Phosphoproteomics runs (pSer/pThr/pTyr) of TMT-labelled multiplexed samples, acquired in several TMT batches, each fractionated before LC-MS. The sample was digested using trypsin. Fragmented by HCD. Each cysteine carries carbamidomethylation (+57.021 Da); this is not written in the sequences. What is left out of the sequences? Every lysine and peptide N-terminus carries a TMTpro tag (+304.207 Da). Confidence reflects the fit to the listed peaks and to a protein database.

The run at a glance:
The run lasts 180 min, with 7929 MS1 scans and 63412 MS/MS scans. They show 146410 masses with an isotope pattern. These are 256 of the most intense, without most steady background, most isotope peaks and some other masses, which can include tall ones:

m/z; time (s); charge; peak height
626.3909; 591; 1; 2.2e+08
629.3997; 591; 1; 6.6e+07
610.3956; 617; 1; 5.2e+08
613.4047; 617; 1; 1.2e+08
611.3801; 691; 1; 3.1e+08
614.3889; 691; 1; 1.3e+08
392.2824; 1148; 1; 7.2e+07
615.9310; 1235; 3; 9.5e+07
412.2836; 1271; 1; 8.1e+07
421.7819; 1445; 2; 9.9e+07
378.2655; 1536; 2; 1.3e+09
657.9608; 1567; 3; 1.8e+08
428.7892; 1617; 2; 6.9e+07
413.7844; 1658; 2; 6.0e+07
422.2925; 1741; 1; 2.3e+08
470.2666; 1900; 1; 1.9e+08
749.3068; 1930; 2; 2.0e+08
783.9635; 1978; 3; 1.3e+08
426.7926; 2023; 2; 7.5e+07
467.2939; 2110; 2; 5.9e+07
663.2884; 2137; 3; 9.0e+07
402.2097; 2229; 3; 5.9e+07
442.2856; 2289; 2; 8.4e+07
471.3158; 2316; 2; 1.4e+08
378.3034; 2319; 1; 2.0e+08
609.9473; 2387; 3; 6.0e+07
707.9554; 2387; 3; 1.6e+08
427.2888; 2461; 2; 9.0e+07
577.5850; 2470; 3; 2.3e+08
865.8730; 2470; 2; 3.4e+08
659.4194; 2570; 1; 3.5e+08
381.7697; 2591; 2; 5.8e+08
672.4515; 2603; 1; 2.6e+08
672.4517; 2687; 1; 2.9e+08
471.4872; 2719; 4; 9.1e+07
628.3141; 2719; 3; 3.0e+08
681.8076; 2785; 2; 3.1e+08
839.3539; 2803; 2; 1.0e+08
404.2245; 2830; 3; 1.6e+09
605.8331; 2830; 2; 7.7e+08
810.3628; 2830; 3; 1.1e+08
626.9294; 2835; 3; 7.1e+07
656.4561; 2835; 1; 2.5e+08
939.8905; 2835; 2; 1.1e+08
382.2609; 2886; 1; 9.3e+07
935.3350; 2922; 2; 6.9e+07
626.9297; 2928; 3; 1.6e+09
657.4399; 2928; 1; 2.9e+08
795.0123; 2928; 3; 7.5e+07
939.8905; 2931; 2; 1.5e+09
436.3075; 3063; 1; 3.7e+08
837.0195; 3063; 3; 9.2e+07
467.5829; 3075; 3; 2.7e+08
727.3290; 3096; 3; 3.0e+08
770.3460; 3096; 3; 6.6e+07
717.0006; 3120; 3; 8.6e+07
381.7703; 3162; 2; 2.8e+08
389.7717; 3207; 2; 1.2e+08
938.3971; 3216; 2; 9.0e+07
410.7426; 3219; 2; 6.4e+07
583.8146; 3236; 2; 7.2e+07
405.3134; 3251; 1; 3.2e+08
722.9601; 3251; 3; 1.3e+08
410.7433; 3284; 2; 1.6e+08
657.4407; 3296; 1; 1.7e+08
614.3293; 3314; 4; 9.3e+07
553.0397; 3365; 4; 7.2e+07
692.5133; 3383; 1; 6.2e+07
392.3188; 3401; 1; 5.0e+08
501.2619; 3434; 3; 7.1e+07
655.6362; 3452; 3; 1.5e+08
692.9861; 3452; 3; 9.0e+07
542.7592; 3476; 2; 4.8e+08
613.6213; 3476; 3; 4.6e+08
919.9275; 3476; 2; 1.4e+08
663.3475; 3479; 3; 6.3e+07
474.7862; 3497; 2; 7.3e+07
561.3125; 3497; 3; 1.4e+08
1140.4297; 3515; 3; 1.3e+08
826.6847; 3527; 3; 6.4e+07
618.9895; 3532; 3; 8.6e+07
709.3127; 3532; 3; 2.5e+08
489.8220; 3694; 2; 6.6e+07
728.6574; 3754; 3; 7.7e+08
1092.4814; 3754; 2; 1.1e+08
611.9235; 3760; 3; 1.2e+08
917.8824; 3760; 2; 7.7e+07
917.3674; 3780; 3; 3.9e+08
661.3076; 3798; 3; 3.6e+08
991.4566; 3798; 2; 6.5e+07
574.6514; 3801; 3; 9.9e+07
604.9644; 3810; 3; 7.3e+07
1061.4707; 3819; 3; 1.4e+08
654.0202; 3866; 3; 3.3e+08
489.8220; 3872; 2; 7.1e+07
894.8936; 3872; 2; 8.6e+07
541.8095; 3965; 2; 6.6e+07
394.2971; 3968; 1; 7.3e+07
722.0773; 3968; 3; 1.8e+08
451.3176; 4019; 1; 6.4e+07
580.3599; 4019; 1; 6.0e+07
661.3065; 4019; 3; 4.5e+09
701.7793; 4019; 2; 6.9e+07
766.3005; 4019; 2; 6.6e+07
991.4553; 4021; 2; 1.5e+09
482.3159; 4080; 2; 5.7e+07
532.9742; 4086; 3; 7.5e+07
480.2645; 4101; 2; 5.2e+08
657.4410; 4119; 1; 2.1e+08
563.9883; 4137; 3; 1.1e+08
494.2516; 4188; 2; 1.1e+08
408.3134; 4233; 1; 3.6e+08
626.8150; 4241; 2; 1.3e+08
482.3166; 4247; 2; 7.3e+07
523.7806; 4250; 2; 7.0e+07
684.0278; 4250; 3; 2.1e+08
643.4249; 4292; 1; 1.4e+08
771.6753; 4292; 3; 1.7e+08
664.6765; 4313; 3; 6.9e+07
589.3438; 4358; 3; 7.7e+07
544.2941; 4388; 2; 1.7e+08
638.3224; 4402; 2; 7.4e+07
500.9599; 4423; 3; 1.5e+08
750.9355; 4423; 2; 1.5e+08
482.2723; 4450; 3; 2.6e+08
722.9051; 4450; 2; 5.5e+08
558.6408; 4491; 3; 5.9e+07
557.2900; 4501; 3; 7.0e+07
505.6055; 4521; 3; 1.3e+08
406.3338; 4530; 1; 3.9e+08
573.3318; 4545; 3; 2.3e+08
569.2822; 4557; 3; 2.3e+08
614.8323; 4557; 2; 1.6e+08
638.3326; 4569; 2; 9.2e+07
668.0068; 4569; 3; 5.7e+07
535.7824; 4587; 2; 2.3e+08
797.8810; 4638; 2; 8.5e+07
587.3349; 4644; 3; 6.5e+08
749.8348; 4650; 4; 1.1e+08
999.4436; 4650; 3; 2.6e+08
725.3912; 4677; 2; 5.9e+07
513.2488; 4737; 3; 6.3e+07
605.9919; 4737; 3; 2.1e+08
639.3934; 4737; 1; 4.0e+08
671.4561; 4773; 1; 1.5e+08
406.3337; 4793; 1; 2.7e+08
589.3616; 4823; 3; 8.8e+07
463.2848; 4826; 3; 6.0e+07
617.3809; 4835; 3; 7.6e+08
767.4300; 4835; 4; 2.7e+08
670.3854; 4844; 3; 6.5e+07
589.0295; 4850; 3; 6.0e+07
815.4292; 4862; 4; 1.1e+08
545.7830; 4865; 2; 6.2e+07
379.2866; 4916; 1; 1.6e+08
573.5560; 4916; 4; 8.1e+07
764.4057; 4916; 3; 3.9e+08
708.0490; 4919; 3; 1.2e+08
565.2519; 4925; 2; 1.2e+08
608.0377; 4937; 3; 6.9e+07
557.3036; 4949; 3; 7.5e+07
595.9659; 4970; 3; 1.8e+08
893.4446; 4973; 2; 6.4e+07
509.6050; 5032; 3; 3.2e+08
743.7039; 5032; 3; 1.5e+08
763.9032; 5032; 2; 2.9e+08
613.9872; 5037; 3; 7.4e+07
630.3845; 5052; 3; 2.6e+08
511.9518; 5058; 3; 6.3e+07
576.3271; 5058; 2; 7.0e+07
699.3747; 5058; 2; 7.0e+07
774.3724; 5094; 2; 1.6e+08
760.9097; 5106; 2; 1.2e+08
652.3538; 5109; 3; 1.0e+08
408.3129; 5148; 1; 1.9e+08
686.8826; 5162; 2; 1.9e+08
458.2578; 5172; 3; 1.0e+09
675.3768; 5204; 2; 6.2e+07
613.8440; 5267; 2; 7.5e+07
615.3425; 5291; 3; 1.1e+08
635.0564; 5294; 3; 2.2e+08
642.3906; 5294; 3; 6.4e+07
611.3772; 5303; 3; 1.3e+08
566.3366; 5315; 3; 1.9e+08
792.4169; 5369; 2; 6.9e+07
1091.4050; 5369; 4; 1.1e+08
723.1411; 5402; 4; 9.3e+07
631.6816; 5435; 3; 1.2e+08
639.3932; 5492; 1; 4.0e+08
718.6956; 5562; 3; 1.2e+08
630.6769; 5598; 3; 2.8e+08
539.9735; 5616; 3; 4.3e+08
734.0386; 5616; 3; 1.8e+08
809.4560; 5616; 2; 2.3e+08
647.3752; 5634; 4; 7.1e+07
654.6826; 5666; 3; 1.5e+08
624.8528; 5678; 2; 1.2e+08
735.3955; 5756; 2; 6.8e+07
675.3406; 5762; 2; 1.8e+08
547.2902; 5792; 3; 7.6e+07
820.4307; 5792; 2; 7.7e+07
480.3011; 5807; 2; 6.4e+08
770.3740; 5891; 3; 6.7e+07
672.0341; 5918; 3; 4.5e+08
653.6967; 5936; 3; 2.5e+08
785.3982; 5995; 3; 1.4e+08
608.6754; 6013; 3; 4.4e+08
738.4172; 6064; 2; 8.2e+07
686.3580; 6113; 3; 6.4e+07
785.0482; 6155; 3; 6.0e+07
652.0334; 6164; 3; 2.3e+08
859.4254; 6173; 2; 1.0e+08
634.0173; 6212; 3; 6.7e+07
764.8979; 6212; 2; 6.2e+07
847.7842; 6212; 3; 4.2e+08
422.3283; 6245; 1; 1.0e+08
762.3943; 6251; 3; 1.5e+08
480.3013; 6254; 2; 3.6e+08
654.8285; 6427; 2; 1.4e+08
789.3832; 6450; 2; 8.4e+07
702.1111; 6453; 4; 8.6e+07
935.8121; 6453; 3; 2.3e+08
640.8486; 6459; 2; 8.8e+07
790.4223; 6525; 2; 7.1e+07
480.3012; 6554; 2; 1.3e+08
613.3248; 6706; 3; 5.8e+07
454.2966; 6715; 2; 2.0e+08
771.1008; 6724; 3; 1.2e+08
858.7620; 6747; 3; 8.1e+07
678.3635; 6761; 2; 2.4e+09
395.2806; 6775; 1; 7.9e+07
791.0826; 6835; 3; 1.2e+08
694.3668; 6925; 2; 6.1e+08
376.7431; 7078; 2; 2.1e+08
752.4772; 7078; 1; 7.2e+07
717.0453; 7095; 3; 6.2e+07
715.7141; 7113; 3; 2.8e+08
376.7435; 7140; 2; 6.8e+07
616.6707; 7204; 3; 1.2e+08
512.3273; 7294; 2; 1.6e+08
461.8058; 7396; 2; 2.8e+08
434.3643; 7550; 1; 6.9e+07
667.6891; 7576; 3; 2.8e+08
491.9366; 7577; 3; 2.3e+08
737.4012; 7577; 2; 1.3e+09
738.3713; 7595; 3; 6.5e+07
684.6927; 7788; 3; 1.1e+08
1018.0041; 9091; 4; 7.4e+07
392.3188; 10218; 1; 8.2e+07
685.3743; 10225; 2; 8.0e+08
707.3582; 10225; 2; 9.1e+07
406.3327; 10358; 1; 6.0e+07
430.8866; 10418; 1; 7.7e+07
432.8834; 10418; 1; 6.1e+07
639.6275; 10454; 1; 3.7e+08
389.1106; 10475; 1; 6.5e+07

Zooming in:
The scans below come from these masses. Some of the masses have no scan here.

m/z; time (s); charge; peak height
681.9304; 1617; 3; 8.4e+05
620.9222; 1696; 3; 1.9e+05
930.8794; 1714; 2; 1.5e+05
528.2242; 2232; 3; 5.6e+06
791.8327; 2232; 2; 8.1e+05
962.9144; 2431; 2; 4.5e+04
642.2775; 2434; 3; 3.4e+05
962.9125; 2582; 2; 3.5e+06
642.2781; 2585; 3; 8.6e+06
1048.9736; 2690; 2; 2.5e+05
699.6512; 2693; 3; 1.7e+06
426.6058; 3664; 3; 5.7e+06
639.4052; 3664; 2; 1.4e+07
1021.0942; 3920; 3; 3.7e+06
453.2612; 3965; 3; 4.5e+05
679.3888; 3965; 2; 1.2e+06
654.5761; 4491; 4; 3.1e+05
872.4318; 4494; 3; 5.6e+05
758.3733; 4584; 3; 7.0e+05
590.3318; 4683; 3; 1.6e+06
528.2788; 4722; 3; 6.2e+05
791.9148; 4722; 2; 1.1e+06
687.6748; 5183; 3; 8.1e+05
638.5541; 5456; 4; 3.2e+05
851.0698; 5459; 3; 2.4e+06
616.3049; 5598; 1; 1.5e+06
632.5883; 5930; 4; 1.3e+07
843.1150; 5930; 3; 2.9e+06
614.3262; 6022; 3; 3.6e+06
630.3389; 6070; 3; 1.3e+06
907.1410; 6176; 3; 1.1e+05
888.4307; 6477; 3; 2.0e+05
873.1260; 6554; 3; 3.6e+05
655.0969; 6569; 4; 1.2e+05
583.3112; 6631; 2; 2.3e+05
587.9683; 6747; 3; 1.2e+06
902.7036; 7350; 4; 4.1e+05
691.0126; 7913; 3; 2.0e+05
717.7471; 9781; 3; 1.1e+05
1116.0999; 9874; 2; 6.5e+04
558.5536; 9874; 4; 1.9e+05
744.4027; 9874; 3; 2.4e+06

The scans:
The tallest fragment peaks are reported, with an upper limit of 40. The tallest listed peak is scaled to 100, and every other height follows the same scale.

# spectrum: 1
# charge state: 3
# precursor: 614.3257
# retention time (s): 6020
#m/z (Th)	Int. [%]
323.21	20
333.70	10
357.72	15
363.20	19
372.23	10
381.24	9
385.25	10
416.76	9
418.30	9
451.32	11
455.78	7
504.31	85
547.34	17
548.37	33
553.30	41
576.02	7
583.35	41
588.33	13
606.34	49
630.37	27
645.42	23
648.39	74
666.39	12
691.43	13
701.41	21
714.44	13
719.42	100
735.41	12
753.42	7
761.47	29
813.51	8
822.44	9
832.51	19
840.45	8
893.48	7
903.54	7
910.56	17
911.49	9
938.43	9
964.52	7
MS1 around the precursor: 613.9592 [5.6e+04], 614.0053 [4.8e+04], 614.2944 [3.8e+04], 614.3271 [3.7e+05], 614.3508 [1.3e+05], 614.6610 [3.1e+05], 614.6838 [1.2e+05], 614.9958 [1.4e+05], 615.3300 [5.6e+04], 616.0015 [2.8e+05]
Ranked matches: {"IETIAASST[Phospho]PTPIR": 0.90, "IETIAASS[Phospho]TPTPIR": 0.05}
Assigned peaks for the first candidate:
y3 385.25
y5 583.35
y8 938.43
b1 418.30
b2 547.34
b3 648.39
b4 761.47
b5 832.51
b6 903.54
y6-98 666.39
y6-98^2 333.70
y7-98 753.42
y8-98 840.45
y9-98 911.49
b3-18 630.37

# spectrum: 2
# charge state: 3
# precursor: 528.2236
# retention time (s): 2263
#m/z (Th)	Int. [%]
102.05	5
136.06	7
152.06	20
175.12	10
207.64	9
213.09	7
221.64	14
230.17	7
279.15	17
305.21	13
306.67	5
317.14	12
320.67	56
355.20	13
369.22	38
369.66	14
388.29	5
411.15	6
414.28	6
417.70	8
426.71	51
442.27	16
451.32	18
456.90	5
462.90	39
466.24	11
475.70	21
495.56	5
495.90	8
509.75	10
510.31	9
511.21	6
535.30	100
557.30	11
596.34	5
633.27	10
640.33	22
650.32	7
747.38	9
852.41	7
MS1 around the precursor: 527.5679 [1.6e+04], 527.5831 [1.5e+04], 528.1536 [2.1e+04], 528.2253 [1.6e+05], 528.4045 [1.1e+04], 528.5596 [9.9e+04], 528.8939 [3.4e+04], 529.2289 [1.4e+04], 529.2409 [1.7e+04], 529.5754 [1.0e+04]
Ranked matches: {"HDT[Phospho]PDPS[Phospho]PPR": 0.99}
Assigned peaks:
y1 175.12
y3 369.22
y5 633.27
y5^2 317.14
b1 442.27
b1^2 221.64
b2 557.30
b2^2 279.15
b3^2 369.66
b5^2 475.70
y5-98 535.30
y6-98 650.32
y7-98 747.38
b3-98 640.33
b3-98^2 320.67
b5-98 852.41
b5-98^2 426.71
a1 414.28
p-98^3 495.56
int PD 213.09
whole tag 305.21
p-98^3 M+1 495.90

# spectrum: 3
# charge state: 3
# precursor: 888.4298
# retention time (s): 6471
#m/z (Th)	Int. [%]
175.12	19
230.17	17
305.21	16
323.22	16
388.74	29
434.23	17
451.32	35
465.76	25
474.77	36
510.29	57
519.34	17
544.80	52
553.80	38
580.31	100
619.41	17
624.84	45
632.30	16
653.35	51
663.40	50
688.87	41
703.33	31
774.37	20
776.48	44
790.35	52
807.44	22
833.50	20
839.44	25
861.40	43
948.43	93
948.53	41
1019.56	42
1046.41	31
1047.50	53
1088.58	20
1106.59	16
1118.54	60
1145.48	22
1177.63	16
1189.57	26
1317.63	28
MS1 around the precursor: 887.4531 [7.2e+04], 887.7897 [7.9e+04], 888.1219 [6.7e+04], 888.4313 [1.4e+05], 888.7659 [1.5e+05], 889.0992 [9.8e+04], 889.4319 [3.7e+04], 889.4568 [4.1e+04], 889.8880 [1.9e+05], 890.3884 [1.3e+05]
Ranked matches: {"TLSGLGDASAAGAAAVSSAAS[Phospho]ETGTR": 0.95}
Assigned peaks:
y1 175.12
y4 434.23
y10 1046.41
y11 1145.48
b2 519.34
b4 663.40
b5 776.48
b6 833.50
b7 948.53
b8 1019.56
b9 1106.59
b10 1177.63
y6-98 632.30
y7-98 703.33
y8-98 774.37
y9-98 861.40
y10-98 948.43
y11-98 1047.50
y12-98 1118.54
y13-98 1189.57
y15-98 1317.63
b9-18 1088.58
whole tag 305.21

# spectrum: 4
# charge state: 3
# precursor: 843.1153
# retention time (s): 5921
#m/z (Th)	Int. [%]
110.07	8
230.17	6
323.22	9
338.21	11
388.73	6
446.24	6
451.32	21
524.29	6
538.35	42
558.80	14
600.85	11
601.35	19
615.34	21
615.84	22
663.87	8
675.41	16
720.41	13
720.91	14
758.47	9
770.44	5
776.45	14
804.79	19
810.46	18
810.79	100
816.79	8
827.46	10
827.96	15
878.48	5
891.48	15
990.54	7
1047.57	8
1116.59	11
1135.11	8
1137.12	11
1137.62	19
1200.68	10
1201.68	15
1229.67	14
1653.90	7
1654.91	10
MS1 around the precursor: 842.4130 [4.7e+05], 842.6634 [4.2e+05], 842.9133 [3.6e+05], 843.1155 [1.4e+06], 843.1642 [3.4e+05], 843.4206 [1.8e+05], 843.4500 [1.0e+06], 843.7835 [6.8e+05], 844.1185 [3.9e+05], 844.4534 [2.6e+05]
Ranked matches: {"RETNLES[Phospho]LPLVDTHSK": 0.99}
Assigned peaks:
y1 451.32
y2 538.35
y3 675.41
y3^2 338.21
y4 776.45
y4^2 388.73
y5 891.48
y5^2 446.24
y6 990.54
y8 1200.68
y8^2 600.85
b6 1047.57
b6^2 524.29
b7-98 1116.59
b7-98^2 558.80
b8-98 1229.67
b8-98^2 615.34
b9-98^2 663.87
b10-98^2 720.41
b12-98 1653.90
b12-98^2 827.46
p-98^3 810.46
H immonium 110.07
b8-98^2 M+1 615.84
b10-98^2 M+1 720.91
b12-98^2 M+1 827.96
b12-98 M+1 1654.91

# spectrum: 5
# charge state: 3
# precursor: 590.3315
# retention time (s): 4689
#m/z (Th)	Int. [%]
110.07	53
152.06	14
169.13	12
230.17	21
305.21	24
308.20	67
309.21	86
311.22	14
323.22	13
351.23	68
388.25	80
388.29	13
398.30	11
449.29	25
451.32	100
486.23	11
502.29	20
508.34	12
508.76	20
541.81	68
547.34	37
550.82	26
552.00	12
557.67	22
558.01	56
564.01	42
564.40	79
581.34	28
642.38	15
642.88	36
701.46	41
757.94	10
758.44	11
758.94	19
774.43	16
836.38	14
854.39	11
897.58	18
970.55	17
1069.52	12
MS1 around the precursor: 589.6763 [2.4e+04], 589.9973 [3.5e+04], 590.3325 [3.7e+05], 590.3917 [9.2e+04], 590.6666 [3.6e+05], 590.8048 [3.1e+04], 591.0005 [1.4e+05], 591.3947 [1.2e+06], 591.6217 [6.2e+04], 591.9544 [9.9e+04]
Ranked matches: {"T[Phospho]PTSTPVHLK": 0.99}
Assigned peaks:
y1 451.32
y2 564.40
y3 701.46
y3^2 351.23
y5 897.58
y5^2 449.29
y9^2 642.38
b1 486.23
b5-98 774.43
b5-18 854.39
b7-98 970.55
p-98^3 557.67
H immonium 110.07
whole tag 305.21

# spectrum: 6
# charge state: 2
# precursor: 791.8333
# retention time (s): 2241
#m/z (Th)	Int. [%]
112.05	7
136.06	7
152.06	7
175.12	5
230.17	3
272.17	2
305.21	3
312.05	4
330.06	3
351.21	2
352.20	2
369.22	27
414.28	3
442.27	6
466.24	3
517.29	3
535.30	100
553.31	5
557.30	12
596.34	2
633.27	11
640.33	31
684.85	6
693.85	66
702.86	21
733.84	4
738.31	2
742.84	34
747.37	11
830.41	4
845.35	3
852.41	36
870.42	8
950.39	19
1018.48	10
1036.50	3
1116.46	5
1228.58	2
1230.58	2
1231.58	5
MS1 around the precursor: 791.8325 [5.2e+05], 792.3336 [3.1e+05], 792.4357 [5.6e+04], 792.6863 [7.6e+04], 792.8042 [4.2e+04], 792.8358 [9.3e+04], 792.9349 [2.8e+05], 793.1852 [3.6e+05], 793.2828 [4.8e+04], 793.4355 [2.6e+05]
Same neutral mass as scan 2, at another charge and at about the same time. Recurring here: that scan's b1, b2, y1, y3 and y5.
Ranked matches: {"HDT[Phospho]PDPS[Phospho]PPR": 0.99}
Assigned peaks:
y1 175.12
y2 272.17
y3 369.22
y5 633.27
y7 845.35
b1 442.27
b2 557.30
b3 738.31
b5 950.39
y3-18 351.21
y3-17 352.20
y5-98 535.30
y7-98 747.37
b3-98 640.33
b5-98 852.41
b7-98 1116.46
a1 414.28
p-98^2 742.84
whole tag 305.21

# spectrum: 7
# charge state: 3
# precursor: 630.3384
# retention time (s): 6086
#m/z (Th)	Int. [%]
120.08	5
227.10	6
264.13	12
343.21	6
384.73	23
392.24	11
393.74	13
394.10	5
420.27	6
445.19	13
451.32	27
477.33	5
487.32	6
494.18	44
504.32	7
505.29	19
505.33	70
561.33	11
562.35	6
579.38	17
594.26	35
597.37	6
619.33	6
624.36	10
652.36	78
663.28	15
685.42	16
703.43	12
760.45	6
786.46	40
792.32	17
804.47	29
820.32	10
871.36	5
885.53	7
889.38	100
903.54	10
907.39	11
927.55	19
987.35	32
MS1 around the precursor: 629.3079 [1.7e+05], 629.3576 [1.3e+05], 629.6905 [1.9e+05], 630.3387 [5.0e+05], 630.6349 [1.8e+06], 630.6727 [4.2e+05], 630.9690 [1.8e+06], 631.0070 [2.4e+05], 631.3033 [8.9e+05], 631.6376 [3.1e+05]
Ranked matches: {"EAFPPSS[Phospho]PLQK": 0.55, "EAFPPS[Phospho]SPLQK": 0.10, "another sequence or form": 0.35}
Assigned peaks for the first candidate:
y1 451.32
y2 579.38
y8^2 619.33
b2 505.29
b3 652.36
y2-17 562.35
a3 624.36
F immonium 120.08

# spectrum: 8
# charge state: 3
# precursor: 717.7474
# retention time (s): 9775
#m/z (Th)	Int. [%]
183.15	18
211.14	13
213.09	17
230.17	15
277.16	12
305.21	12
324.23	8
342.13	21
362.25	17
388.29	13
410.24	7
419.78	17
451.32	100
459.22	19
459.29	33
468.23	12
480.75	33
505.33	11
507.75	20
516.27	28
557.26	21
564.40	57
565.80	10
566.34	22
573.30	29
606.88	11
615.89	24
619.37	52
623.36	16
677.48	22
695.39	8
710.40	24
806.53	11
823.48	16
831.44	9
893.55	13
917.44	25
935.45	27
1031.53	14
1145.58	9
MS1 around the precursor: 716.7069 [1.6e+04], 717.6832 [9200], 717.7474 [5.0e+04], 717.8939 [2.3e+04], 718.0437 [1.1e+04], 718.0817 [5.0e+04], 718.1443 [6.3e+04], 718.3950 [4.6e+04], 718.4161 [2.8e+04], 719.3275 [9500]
Ranked matches: {"AT[Phospho]PPPSPLLSELLK": 0.98}
Assigned peaks:
y1 451.32
y2 564.40
y3 677.48
y4 806.53
y5 893.55
b2 557.26
b6 935.45
b8 1145.58
b2-98 459.29
b6-18 917.44
int PLL 324.23
whole tag 305.21

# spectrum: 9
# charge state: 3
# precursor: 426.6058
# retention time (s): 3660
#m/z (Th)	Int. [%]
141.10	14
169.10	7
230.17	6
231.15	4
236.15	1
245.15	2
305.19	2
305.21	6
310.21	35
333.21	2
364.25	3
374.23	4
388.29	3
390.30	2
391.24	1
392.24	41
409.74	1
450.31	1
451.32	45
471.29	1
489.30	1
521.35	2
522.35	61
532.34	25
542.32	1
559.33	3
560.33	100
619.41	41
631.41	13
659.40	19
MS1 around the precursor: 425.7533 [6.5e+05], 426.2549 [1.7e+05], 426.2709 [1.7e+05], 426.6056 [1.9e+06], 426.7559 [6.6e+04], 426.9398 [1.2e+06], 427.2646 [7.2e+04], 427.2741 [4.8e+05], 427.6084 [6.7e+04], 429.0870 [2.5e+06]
Ranked matches: {"SPAVPAK": 0.99}
Assigned peaks:
y1 451.32
y2 522.35
y3 619.41
y3^2 310.21
b1 392.24
b2 489.30
b3 560.33
b4 659.40
b2-18 471.29
b3-18 542.32
a1 364.25
a3 532.34
a4 631.41
int PA-28 141.10
int PA 169.10
whole tag 305.21

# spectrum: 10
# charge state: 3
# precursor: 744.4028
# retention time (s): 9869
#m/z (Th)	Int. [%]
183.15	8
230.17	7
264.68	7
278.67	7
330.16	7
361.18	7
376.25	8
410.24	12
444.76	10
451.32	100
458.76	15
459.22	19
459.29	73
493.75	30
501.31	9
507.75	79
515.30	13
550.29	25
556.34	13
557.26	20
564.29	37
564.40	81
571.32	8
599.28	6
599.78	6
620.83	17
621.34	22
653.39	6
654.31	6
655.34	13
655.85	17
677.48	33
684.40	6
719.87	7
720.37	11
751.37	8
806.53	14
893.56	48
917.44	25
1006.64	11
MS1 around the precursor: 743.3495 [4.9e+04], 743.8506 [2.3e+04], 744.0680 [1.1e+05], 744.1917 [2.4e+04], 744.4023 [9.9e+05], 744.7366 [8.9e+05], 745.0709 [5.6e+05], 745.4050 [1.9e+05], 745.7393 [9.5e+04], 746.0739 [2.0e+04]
Relative to scan 8, the neutral mass is about 79.97 Da heavier. Shared peaks include that scan's b2, y1, y2, y3, y4 and y5.
Ranked matches: {"AT[Phospho]PPPS[Phospho]PLLSELLK": 0.99}
Assigned peaks:
y1 451.32
y2 564.40
y3 677.48
y4 806.53
y5 893.56
y6 1006.64
b1 376.25
b2 557.26
b3 654.31
b4 751.37
b2-98 459.29
b3-98 556.34
b4-98 653.39
b6-98 917.44
int LSE 330.16

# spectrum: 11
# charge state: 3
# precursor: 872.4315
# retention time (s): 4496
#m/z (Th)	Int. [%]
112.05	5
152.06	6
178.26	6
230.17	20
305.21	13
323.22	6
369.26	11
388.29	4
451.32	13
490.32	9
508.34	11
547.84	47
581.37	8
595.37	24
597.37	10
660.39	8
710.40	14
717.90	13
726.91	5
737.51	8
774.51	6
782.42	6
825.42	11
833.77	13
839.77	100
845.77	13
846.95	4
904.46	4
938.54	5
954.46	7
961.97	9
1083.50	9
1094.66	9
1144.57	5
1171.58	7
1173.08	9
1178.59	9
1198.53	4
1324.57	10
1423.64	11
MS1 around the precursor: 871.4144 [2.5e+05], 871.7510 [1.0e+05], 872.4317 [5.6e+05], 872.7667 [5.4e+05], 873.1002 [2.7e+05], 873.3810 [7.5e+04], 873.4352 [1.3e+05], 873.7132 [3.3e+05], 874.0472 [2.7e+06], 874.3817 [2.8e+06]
Ranked matches: {"KIEDVGS[Phospho]DEEDDSGK": 0.99}
Assigned peaks:
y1 451.32
y2 508.34
y3 595.37
y4 710.40
y5 825.42
y6 954.46
y7 1083.50
y8 1198.53
b1 737.51
b1^2 369.26
b3^2 490.32
b4 1094.66
b4^2 547.84
b5^2 597.37
y10-98 1324.57
y11-98 1423.64
b7-98^2 660.39
b8-98^2 717.90
b9-98^2 782.42
b10-98^2 846.95
b11-98^2 904.46
b12-98^2 961.97
p-98^3 839.77
whole tag 305.21

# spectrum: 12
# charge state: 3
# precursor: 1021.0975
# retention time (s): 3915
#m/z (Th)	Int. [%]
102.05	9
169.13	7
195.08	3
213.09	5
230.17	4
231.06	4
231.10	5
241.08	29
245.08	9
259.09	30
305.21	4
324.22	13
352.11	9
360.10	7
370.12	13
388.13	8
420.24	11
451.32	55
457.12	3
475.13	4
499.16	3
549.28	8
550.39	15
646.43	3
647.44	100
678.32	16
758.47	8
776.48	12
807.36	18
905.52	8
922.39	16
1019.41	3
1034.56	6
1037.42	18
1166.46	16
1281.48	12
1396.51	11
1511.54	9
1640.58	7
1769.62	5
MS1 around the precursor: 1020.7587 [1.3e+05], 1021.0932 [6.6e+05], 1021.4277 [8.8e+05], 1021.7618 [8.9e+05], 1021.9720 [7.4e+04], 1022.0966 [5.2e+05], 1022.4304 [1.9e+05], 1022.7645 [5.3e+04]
Ranked matches: {"DEEEDDEDDDEEEEEEEPVK": 0.99}
Assigned peaks:
y1 451.32
y2 550.39
y3 647.44
y3^2 324.22
y4 776.48
y5 905.52
y6 1034.56
b1 420.24
b2 549.28
b3 678.32
b4 807.36
b5 922.39
b6 1037.42
b7 1166.46
b8 1281.48
b9 1396.51
b10 1511.54
b11 1640.58
b12 1769.62
y4-18 758.47
b6-18 1019.41
int DD 231.06
int EE-28 231.10
int EE-18 241.08
int ED 245.08
int EE 259.09
int EDD 360.10
int EEE-18 370.12
int EEE 388.13
int DDED 475.13
E immonium 102.05
whole tag 305.21

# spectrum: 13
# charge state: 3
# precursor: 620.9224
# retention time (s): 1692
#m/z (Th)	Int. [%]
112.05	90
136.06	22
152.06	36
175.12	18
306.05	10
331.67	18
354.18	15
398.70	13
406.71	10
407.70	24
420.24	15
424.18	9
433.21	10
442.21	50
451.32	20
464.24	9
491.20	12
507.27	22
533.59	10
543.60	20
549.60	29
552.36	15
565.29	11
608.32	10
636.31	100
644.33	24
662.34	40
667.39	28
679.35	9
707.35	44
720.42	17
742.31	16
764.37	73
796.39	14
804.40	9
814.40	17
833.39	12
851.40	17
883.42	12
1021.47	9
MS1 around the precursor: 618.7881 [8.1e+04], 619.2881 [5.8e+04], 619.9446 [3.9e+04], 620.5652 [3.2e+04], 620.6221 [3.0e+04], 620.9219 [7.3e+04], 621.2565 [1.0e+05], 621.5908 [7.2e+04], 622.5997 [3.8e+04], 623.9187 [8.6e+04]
Ranked matches: {"DSEAGSS[Phospho]T[Phospho]PTTSTR": 0.85, "DSEAGS[Phospho]ST[Phospho]PTTSTR": 0.05}
Assigned peaks for the first candidate:
y1 175.12
y4 464.24
y5 565.29
y6 662.34
y6^2 331.67
b1 420.24
b2 507.27
b3 636.31
b4 707.35
b5 764.37
b6 851.40
y6-18 644.33
b6-18 833.39
a3 608.32
a4 679.35

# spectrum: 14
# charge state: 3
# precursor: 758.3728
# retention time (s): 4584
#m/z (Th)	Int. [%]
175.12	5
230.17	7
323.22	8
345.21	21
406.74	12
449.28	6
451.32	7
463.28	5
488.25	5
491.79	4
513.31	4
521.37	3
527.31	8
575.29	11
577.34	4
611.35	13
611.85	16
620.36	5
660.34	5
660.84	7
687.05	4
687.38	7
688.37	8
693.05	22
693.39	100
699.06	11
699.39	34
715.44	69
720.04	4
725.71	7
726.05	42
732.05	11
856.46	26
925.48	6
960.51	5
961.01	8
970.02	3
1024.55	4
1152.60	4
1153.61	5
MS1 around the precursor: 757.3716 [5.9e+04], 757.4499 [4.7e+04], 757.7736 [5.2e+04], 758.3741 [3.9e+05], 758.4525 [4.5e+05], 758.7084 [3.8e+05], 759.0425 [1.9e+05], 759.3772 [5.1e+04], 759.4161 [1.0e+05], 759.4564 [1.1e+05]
Ranked matches: {"RPAGGS[Phospho]LGAVS[Phospho]PALSGGQAR": 0.95}
Assigned peaks:
y1 175.12
y5 488.25
y6 575.29
y7 688.37
y9 856.46
y10-98 925.48
y11-98 1024.55
y13-98 1152.60
b6-98^2 406.74
b7-98^2 463.28
b8-98^2 491.79
b9-98^2 527.31
b11-98^2 660.34
p-98^3 725.71
b11-98^2 M+1 660.84
y13-98 M+1 1153.61

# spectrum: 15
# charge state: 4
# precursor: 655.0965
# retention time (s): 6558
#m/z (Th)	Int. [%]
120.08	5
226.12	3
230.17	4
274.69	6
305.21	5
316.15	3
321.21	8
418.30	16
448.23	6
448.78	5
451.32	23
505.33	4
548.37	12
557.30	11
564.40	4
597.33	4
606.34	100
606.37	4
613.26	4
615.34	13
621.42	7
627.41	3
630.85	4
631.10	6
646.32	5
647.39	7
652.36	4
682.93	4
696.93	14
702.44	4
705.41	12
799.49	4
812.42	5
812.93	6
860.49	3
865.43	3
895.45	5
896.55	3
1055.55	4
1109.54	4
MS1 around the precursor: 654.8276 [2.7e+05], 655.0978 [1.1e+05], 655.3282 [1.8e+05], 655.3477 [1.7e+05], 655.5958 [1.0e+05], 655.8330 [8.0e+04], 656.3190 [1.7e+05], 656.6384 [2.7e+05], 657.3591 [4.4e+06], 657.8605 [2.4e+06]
Ranked matches: {"TLEPVRPPVVPNDY[Phospho]VPSPTR": 0.40, "ITQFFPAS[Phospho]ESDFIQGLK selected as M+1": 0.30, "another sequence or form": 0.30}
Assigned peaks for the first candidate:
y5 557.30
y10^2 613.26
b9^2 647.39
b10^2 696.93
whole tag 305.21

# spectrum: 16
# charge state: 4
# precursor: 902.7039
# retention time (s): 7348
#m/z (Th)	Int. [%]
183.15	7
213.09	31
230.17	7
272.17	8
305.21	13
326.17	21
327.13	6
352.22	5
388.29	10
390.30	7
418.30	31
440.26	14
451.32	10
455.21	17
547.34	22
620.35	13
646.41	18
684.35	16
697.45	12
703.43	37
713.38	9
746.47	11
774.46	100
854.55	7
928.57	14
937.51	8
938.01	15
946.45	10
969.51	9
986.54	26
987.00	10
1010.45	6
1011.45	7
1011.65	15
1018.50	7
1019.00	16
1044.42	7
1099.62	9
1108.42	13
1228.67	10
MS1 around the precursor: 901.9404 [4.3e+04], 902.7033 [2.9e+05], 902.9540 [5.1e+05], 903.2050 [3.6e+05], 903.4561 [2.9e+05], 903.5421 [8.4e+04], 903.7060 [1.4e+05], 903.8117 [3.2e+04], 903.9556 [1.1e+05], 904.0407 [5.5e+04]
Ranked matches: {"IEVGAPDLENTEPIDVAKPCS[Phospho]PM[Oxidation]PAPR": 0.98}
Assigned peaks:
y2 272.17
y4 440.26
y6 684.35
y9 1108.42
y15^2 1018.50
b1 418.30
b2 547.34
b3 646.41
b4 703.43
b5 774.46
b7 986.54
b8 1099.62
b9 1228.67
y6-64 620.35
y9-98 1010.45
y9-64 1044.42
y15-98^2 969.51
a1 390.30
a5 746.47
int PD 213.09
int PDL 326.17
int PDLE 455.21
int PIDVAK 928.57
whole tag 305.21
y9-98 M+1 1011.45
y15^2 M+1 1019.00

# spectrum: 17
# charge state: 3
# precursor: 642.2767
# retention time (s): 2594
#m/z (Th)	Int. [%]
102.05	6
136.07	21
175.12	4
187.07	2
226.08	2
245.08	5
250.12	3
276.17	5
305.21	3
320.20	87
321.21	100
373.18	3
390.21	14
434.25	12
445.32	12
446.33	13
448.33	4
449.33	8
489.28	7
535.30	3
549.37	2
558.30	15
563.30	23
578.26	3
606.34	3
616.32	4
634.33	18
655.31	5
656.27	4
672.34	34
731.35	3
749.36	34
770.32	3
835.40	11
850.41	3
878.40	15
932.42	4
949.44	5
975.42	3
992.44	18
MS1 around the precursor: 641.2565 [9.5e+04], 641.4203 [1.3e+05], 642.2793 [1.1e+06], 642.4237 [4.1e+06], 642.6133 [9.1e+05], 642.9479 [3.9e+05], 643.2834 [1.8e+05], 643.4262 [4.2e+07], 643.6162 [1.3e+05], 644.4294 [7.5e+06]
Ranked matches: {"EEADENYNS[Phospho]VNTR": 0.99}
Assigned peaks:
y1 175.12
y2 276.17
y3 390.21
y4 489.28
y5 656.27
y6 770.32
b1 434.25
b2 563.30
b3 634.33
b4 749.36
b5 878.40
b6 992.44
y3-17 373.18
y5-98 558.30
y6-98 672.34
y7-98 835.40
y8-98 949.44
b3-18 616.32
b4-18 731.35
b6-17 975.42
a2 535.30
a3 606.34
a5 850.41
int AD 187.07
int DE 245.08
E immonium 102.05
Y immonium 136.07
whole tag 305.21

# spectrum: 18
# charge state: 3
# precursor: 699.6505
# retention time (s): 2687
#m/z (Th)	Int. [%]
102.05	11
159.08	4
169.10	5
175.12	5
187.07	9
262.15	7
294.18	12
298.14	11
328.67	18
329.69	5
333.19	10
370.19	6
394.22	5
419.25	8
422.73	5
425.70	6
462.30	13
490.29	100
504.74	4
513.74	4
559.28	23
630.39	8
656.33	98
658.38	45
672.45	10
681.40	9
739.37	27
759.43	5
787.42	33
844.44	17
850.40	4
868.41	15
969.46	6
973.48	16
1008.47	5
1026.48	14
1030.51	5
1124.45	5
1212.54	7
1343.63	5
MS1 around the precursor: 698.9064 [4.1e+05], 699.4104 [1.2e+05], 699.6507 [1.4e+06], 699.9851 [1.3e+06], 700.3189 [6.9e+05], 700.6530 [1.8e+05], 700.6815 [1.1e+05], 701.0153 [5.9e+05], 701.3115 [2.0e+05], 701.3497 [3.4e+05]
Ranked matches: {"GGAPAEGEGTET[Phospho]PPEASR": 0.99}
Assigned peaks:
y1 175.12
y2 262.15
y3 333.19
y5 559.28
y6 656.33
y6^2 328.67
y10 1124.45
b2 419.25
b3 490.29
b5 658.38
b6 787.42
b7 844.44
b8 973.48
b9 1030.51
y7-98 739.37
y7-98^2 370.19
y8-98 868.41
y9-98 969.46
y10-98 1026.48
y10-98^2 513.74
y12-98 1212.54
b12-98 1343.63
a3 462.30
a5 630.39
a6 759.43
int GT 159.08
int AP 169.10
int EG 187.07
int PAE 298.14
E immonium 102.05

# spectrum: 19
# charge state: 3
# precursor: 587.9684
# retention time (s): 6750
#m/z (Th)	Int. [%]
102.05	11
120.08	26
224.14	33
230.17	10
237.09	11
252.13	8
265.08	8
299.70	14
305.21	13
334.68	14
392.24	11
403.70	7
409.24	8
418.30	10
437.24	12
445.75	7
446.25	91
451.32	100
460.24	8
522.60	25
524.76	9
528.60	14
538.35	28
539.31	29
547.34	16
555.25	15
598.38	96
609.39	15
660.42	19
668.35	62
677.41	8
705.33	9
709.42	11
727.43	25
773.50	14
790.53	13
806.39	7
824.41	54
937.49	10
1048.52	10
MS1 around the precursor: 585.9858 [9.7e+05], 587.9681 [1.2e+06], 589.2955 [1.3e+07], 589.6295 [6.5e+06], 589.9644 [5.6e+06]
Ranked matches: {"SFESS[Phospho]LEFK": 0.70, "SFES[Phospho]SLEFK": 0.30}
Assigned peaks for the first candidate:
y1 451.32
y2 598.38
y2^2 299.70
y3 727.43
b1 392.24
b2 539.31
b3 668.35
y3-18 709.42
b5-98 824.41
b6-98 937.49
E immonium 102.05
F immonium 120.08
whole tag 305.21

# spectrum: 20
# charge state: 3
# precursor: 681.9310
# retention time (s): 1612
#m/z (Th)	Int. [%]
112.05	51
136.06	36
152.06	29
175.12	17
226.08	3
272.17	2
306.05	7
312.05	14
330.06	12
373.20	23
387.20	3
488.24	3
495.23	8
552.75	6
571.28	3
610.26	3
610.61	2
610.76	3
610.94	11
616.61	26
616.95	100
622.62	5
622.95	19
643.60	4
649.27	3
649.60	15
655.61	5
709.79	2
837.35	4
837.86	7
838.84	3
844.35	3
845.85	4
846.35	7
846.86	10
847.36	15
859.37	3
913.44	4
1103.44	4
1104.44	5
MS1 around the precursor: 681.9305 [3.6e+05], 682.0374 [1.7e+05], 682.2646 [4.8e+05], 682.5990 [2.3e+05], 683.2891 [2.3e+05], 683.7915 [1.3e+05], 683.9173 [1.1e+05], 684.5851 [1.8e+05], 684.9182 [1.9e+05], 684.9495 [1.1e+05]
Ranked matches: {"GS[Phospho]S[Phospho]EDDEDTRTPDR": 0.85, "another sequence or form": 0.15}
Assigned peaks:
y1 175.12
y3 387.20
y4 488.24
y6^2 373.20
y8^2 495.23
y9^2 552.75
y10^2 610.26
p-98^3 649.27
y10^2 M+1 610.76

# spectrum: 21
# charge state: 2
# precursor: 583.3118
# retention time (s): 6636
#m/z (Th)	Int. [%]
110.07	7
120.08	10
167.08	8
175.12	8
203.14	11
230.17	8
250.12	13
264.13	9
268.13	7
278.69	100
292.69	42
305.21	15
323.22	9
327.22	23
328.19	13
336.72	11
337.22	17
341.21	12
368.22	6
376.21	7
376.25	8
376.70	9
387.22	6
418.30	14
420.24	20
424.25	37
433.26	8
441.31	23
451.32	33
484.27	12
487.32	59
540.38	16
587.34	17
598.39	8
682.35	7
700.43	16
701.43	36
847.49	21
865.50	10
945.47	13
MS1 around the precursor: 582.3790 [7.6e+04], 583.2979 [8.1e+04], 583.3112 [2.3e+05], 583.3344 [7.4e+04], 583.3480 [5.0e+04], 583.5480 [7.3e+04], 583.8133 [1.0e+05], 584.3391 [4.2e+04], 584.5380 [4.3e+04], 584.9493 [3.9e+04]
Ranked matches: {"LS[Phospho]PPPSLA": 0.99}
Assigned peaks:
y2 203.14
y4 387.22
y5 484.27
b1 418.30
b3 682.35
b2-98 487.32
b6-98 865.50
b6-18 945.47
whole tag 305.21

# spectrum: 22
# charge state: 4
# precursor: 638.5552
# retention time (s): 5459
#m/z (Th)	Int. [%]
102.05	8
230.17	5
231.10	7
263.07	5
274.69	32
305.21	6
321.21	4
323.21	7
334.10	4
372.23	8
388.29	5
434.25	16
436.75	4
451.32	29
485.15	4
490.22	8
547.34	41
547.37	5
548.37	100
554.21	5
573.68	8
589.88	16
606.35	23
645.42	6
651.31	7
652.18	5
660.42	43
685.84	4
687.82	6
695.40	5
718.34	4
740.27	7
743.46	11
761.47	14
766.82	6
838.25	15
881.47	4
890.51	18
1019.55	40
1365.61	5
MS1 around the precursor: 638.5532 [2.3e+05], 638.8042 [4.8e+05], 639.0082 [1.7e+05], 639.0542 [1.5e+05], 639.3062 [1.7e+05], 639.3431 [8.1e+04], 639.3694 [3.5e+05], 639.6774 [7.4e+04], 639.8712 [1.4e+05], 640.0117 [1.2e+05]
Ranked matches: {"EIITEEPS[Phospho]EEEADM[Oxidation]PK": 0.99}
Assigned peaks:
y1 451.32
y2 548.37
y2^2 274.69
y3 695.40
y5 881.47
y10^2 766.82
b1 434.25
b2 547.34
b3 660.42
b4 761.47
b5 890.51
b6 1019.55
b4-18 743.46
int TE 231.10
int DM[Oxidation] 263.07
int ADM[Oxidation] 334.10
int PS[Phospho]EEE 652.18
E immonium 102.05
whole tag 305.21

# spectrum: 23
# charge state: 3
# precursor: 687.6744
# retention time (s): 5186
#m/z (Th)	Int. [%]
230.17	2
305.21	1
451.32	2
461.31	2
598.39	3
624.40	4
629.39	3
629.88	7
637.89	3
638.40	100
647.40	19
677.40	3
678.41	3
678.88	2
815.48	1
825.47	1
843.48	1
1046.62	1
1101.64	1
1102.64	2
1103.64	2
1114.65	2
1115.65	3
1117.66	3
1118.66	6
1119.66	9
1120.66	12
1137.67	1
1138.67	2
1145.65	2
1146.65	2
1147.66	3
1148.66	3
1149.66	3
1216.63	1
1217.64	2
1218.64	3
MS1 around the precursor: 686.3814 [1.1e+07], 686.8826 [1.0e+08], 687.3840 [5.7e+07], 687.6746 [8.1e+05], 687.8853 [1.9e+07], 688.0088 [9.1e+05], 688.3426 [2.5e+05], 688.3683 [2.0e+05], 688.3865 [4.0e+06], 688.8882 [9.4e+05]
Ranked matches: {"SVSGASTGLSSSPLSS[Phospho]PR": 0.25, "SVSGASTGLSSS[Phospho]PLSSPR": 0.15, "SVSGASTGLSSSPLS[Phospho]SPR": 0.05, "another sequence or form": 0.55}
Assigned peaks for the first candidate:
whole tag 305.21

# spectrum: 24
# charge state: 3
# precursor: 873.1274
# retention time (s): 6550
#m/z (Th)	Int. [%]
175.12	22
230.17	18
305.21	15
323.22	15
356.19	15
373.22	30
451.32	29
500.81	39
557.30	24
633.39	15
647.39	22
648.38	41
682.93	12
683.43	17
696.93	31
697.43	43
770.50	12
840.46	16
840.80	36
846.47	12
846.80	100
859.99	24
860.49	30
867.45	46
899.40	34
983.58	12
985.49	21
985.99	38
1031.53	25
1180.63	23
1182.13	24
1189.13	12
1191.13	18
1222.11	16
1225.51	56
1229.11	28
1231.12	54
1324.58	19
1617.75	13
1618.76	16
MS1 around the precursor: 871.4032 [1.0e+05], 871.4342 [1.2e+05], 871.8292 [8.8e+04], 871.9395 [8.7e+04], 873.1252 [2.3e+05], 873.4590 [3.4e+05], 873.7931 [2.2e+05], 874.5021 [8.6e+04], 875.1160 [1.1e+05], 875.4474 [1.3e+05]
Ranked matches: {"TLEPVRPPVVPNDY[Phospho]VPSPTR": 0.90}
Assigned peaks:
y1 175.12
y3 373.22
y5 557.30
y7 899.40
y10 1225.51
y11 1324.58
y14 1617.75
y17^2 985.49
b3 648.38
b6^2 500.81
b9^2 647.39
b10^2 696.93
b13^2 859.99
y3-17 356.19
b6-17 983.58
p-98^3 840.46
p-17^3 867.45
whole tag 305.21
b10^2 M+1 697.43
p-98^3 M+1 840.80
b13^2 M+1 860.49
y17^2 M+1 985.99
y14 M+1 1618.76

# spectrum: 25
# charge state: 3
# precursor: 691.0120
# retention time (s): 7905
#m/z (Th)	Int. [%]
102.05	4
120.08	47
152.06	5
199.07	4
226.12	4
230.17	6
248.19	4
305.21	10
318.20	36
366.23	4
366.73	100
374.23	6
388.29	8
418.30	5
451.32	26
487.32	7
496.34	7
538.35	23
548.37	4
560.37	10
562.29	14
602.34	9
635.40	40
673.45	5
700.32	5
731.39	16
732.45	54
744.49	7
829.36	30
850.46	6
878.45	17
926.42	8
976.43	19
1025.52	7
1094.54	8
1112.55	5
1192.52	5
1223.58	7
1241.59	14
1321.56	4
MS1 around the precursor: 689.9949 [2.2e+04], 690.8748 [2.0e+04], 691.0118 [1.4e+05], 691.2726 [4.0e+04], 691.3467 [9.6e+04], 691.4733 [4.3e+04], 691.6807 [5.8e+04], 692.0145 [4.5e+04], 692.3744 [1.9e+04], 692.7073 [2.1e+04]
Ranked matches: {"S[Phospho]IDEFFSEPPSK": 0.98}
Assigned peaks:
y1 451.32
y2 538.35
y3 635.40
y3^2 318.20
y4 732.45
y4^2 366.73
b3 700.32
b4 829.36
b5 976.43
b2-98 487.32
b3-98 602.34
b4-98 731.39
b5-98 878.45
b6-98 1025.52
b7-98 1112.55
b7-18 1192.52
b8-98 1241.59
b8-18 1321.56
E immonium 102.05
F immonium 120.08
whole tag 305.21

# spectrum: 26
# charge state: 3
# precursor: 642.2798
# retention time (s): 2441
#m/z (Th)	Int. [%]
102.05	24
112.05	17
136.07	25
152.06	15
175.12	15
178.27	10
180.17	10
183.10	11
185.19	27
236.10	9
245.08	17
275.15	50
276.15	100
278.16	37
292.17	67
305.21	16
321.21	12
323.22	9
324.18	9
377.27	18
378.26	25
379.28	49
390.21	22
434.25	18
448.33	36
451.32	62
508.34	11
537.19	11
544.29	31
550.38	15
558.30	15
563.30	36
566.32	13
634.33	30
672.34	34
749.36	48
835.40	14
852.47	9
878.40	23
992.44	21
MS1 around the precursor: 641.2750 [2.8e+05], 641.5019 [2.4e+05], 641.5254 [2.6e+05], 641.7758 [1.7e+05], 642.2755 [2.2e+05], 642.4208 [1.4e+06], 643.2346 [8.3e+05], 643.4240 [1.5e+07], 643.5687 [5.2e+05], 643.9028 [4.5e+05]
Same precursor as scan 17, but 3 min earlier. Shared peaks include scan 17's b1, b2, b3, b4, b5, b6, y1 and y3.
Ranked matches: {"EEADENYNS[Phospho]VNTR": 0.95}
Assigned peaks:
y1 175.12
y3 390.21
b1 434.25
b2 563.30
b3 634.33
b4 749.36
b5 878.40
b6 992.44
y5-98 558.30
y6-98 672.34
y7-98 835.40
E immonium 102.05
Y immonium 136.07
whole tag 305.21

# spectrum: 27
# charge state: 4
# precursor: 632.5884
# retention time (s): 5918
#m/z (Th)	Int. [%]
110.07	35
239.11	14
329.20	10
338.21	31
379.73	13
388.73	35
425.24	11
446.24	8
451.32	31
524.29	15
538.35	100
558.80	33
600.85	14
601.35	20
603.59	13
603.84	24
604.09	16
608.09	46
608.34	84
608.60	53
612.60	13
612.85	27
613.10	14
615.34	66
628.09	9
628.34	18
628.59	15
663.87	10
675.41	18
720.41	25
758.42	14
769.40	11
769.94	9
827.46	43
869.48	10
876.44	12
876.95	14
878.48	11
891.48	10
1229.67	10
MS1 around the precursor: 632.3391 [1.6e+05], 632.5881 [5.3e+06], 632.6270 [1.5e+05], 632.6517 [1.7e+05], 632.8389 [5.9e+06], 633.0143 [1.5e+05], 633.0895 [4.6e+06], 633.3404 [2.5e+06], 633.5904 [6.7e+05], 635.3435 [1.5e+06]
The same neutral mass as scan 4, in a different charge state and at about the same time. The peaks in common include scan 4's y1, y2, y3, y3^2, y4^2, y5, y5^2 and y8^2.
Ranked matches: {"RETNLES[Phospho]LPLVDTHSK": 0.98}
Assigned peaks:
y1 451.32
y2 538.35
y3 675.41
y3^2 338.21
y4^2 388.73
y5 891.48
y5^2 446.24
y8^2 600.85
b6^2 524.29
b10^2 769.40
b12^2 876.44
y3-18^2 329.20
y4-18^2 379.73
b7-98^2 558.80
b8-98 1229.67
b8-98^2 615.34
b9-98^2 663.87
b10-98^2 720.41
b11-98^2 769.94
b12-98^2 827.46
p-98^4 608.09
p-18^4 628.09
p-17^4 628.34
int TH 239.11
int PLVD 425.24
H immonium 110.07
y8^2 M+1 601.35
p-98^4 M+1 608.34
p-98^4 M+2 608.60
p-17^4 M+1 628.59
b12^2 M+1 876.95

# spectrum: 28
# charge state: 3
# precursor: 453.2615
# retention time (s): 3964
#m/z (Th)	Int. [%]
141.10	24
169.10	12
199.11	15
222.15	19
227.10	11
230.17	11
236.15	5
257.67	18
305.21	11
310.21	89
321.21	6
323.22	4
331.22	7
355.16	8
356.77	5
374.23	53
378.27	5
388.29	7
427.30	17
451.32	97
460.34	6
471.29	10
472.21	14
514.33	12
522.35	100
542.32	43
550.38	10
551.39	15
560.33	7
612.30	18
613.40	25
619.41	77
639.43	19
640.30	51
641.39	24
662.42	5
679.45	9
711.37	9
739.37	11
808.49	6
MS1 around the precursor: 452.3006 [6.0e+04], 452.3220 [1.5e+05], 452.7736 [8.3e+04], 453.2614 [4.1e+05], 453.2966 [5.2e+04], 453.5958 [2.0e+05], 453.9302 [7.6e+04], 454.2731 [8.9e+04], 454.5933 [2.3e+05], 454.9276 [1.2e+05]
Against scan 9, this peptide measures about 79.97 Da heavier. Shared peaks include that scan's y1, y2, y3 and y3^2. Moved by the same mass: scan 9's b1 to 472.21, b3 to 640.30, b4 to 739.37.
Ranked matches: {"S[Phospho]PAVPAK": 0.99}
Assigned peaks:
y1 451.32
y2 522.35
y3 619.41
y3^2 310.21
b1 472.21
b3 640.30
b4 739.37
b2-98 471.29
b3-98 542.32
b4-98 641.39
a3 612.30
a4 711.37
int PA-28 141.10
int PA 169.10
whole tag 305.21

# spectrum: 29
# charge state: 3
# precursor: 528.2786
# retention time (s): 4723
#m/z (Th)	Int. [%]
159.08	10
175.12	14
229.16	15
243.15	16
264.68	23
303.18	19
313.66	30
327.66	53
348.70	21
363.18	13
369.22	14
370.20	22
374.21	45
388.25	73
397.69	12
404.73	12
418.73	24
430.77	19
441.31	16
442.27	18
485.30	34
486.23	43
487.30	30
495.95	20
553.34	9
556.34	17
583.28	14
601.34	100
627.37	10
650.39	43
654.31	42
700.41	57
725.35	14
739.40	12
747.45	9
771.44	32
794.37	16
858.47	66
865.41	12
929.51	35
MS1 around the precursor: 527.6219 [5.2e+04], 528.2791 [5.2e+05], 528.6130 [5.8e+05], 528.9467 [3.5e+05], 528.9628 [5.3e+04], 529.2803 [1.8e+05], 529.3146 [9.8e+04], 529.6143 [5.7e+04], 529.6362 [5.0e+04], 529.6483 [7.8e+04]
Ranked matches: {"T[Phospho]PAASAVNLAGAR": 0.99}
Assigned peaks:
y1 175.12
y3 303.18
y4 374.21
y5 487.30
y6 601.34
y7 700.41
y8 771.44
y9 858.47
y10 929.51
b1 486.23
b2 583.28
b3 654.31
b4 725.35
b2-98 485.30
b3-98 556.34
b4-98 627.37
b5-18 794.37
b6-18 865.41
int AS 159.08

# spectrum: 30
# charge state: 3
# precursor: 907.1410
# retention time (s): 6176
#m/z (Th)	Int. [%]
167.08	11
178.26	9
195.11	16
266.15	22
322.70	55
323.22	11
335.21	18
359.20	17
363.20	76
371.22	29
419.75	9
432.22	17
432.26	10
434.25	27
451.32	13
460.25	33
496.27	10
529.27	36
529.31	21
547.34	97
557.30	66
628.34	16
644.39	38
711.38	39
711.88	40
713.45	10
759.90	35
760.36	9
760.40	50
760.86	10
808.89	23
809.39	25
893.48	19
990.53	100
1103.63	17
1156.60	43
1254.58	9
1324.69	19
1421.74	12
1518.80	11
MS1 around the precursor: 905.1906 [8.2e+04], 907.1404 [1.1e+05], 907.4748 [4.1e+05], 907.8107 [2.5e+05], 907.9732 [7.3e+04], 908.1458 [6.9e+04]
Ranked matches: {"ELPPPPPAPPPAPS[Phospho]PPPAPATPSR": 0.98}
Assigned peaks:
y3 359.20
y4 460.25
y5^2 266.15
y6 628.34
y9 893.48
y10 990.53
y12 1254.58
y15^2 760.36
y16^2 808.89
b1 434.25
b2 547.34
b3 644.39
b8 1103.63
y12-98 1156.60
y14-98 1324.69
y15-98 1421.74
y15-98^2 711.38
y16-98 1518.80
y16-98^2 759.90
int PP 195.11
int PPPA 363.20
int PPPPPA 557.30
y15-98^2 M+1 711.88
y16-98^2 M+1 760.40
y15^2 M+1 760.86
y16^2 M+1 809.39

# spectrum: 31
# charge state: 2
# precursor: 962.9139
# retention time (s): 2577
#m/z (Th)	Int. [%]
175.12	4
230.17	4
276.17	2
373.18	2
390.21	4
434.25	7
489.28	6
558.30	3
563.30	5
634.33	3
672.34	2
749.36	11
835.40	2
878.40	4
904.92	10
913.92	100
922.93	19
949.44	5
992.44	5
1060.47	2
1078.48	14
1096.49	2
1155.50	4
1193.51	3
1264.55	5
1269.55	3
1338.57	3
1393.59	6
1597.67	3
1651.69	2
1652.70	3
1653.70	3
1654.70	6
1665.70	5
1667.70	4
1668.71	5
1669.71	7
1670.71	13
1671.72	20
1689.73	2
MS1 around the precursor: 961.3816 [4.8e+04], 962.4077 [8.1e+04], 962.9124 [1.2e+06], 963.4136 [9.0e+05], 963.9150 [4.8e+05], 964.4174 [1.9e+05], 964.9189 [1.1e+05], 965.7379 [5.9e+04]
The same neutral mass as scan 26, at another charge, but 2 min later. Recurring here: scan 26's b1, b2, b3, b4, b5, b6, y1 and y3.
Ranked matches: {"EEADENYNS[Phospho]VNTR": 0.99}
Assigned peaks:
y1 175.12
y2 276.17
y3 390.21
y4 489.28
b1 434.25
b2 563.30
b3 634.33
b4 749.36
b5 878.40
b6 992.44
b7 1155.50
b8 1269.55
y3-17 373.18
y5-98 558.30
y6-98 672.34
y7-98 835.40
y8-98 949.44
y9-98 1078.48
y10-98 1193.51
y11-98 1264.55
y12-98 1393.59
b9-98 1338.57
p-98^2 913.92

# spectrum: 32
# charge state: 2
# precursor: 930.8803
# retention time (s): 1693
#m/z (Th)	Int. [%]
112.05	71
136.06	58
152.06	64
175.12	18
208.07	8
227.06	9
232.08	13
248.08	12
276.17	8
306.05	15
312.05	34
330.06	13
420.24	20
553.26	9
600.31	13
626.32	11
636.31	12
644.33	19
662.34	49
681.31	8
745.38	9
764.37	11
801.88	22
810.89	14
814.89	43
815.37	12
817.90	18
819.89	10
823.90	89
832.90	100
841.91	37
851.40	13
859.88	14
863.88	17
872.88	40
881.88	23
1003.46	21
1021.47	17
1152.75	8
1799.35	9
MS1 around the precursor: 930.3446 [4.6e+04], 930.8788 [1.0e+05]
Ranked matches: {"DSEAGSS[Phospho]T[Phospho]PTTSTR": 0.40, "DSEAGSS[Phospho]TPTTS[Phospho]TR": 0.25, "DSEAGSS[Phospho]TPT[Phospho]TSTR": 0.10, "DSEAGSS[Phospho]TPTT[Phospho]STR": 0.05, "another sequence or form": 0.20}
Assigned peaks for the first candidate:
y1 175.12
y2 276.17
y6 662.34
b1 420.24
b3 636.31
b5 764.37
b6 851.40
y6-18 644.33
y7-98 745.38
p-98^2 881.88

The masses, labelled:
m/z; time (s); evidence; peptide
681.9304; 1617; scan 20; GS[Phospho]S[Phospho]EDDEDTRTPDR
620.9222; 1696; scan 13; DSEAGSS[Phospho]T[Phospho]PTTSTR (site uncertain)
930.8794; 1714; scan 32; DSEAGSS[Phospho]T[Phospho]PTTSTR (only a guess)
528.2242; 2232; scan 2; HDT[Phospho]PDPS[Phospho]PPR
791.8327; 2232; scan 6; HDT[Phospho]PDPS[Phospho]PPR
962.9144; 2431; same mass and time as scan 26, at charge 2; EEADENYNS[Phospho]VNTR
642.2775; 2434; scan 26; EEADENYNS[Phospho]VNTR
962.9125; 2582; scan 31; EEADENYNS[Phospho]VNTR
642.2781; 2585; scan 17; EEADENYNS[Phospho]VNTR
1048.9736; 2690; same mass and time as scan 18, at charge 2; GGAPAEGEGTET[Phospho]PPEASR
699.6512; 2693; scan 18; GGAPAEGEGTET[Phospho]PPEASR
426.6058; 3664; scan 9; SPAVPAK
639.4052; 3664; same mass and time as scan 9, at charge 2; SPAVPAK
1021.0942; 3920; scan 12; DEEEDDEDDDEEEEEEEPVK
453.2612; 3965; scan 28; S[Phospho]PAVPAK
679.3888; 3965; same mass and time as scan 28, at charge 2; S[Phospho]PAVPAK
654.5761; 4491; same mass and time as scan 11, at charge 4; KIEDVGS[Phospho]DEEDDSGK
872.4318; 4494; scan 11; KIEDVGS[Phospho]DEEDDSGK
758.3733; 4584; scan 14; RPAGGS[Phospho]LGAVS[Phospho]PALSGGQAR
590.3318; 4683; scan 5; T[Phospho]PTSTPVHLK
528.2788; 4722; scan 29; T[Phospho]PAASAVNLAGAR
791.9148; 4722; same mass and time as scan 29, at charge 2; T[Phospho]PAASAVNLAGAR
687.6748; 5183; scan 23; SVSGASTGLSSSPLSS[Phospho]PR (only a guess)
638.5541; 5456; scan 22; EIITEEPS[Phospho]EEEADM[Oxidation]PK
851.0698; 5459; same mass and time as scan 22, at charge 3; EIITEEPS[Phospho]EEEADM[Oxidation]PK
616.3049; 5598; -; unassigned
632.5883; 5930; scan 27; RETNLES[Phospho]LPLVDTHSK
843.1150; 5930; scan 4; RETNLES[Phospho]LPLVDTHSK
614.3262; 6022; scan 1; IETIAASST[Phospho]PTPIR (site uncertain)
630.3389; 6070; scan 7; EAFPPSS[Phospho]PLQK (uncertain)
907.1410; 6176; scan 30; ELPPPPPAPPPAPS[Phospho]PPPAPATPSR
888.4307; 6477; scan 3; TLSGLGDASAAGAAAVSSAAS[Phospho]ETGTR
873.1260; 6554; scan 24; TLEPVRPPVVPNDY[Phospho]VPSPTR
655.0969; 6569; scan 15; TLEPVRPPVVPNDY[Phospho]VPSPTR (only a guess)
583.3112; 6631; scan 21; LS[Phospho]PPPSLA
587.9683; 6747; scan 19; SFESS[Phospho]LEFK (site uncertain)
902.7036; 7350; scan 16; IEVGAPDLENTEPIDVAKPCS[Phospho]PM[Oxidation]PAPR
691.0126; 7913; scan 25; S[Phospho]IDEFFSEPPSK
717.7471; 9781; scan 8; AT[Phospho]PPPSPLLSELLK
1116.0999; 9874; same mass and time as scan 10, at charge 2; AT[Phospho]PPPS[Phospho]PLLSELLK
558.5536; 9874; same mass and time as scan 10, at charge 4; AT[Phospho]PPPS[Phospho]PLLSELLK
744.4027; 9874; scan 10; AT[Phospho]PPPS[Phospho]PLLSELLK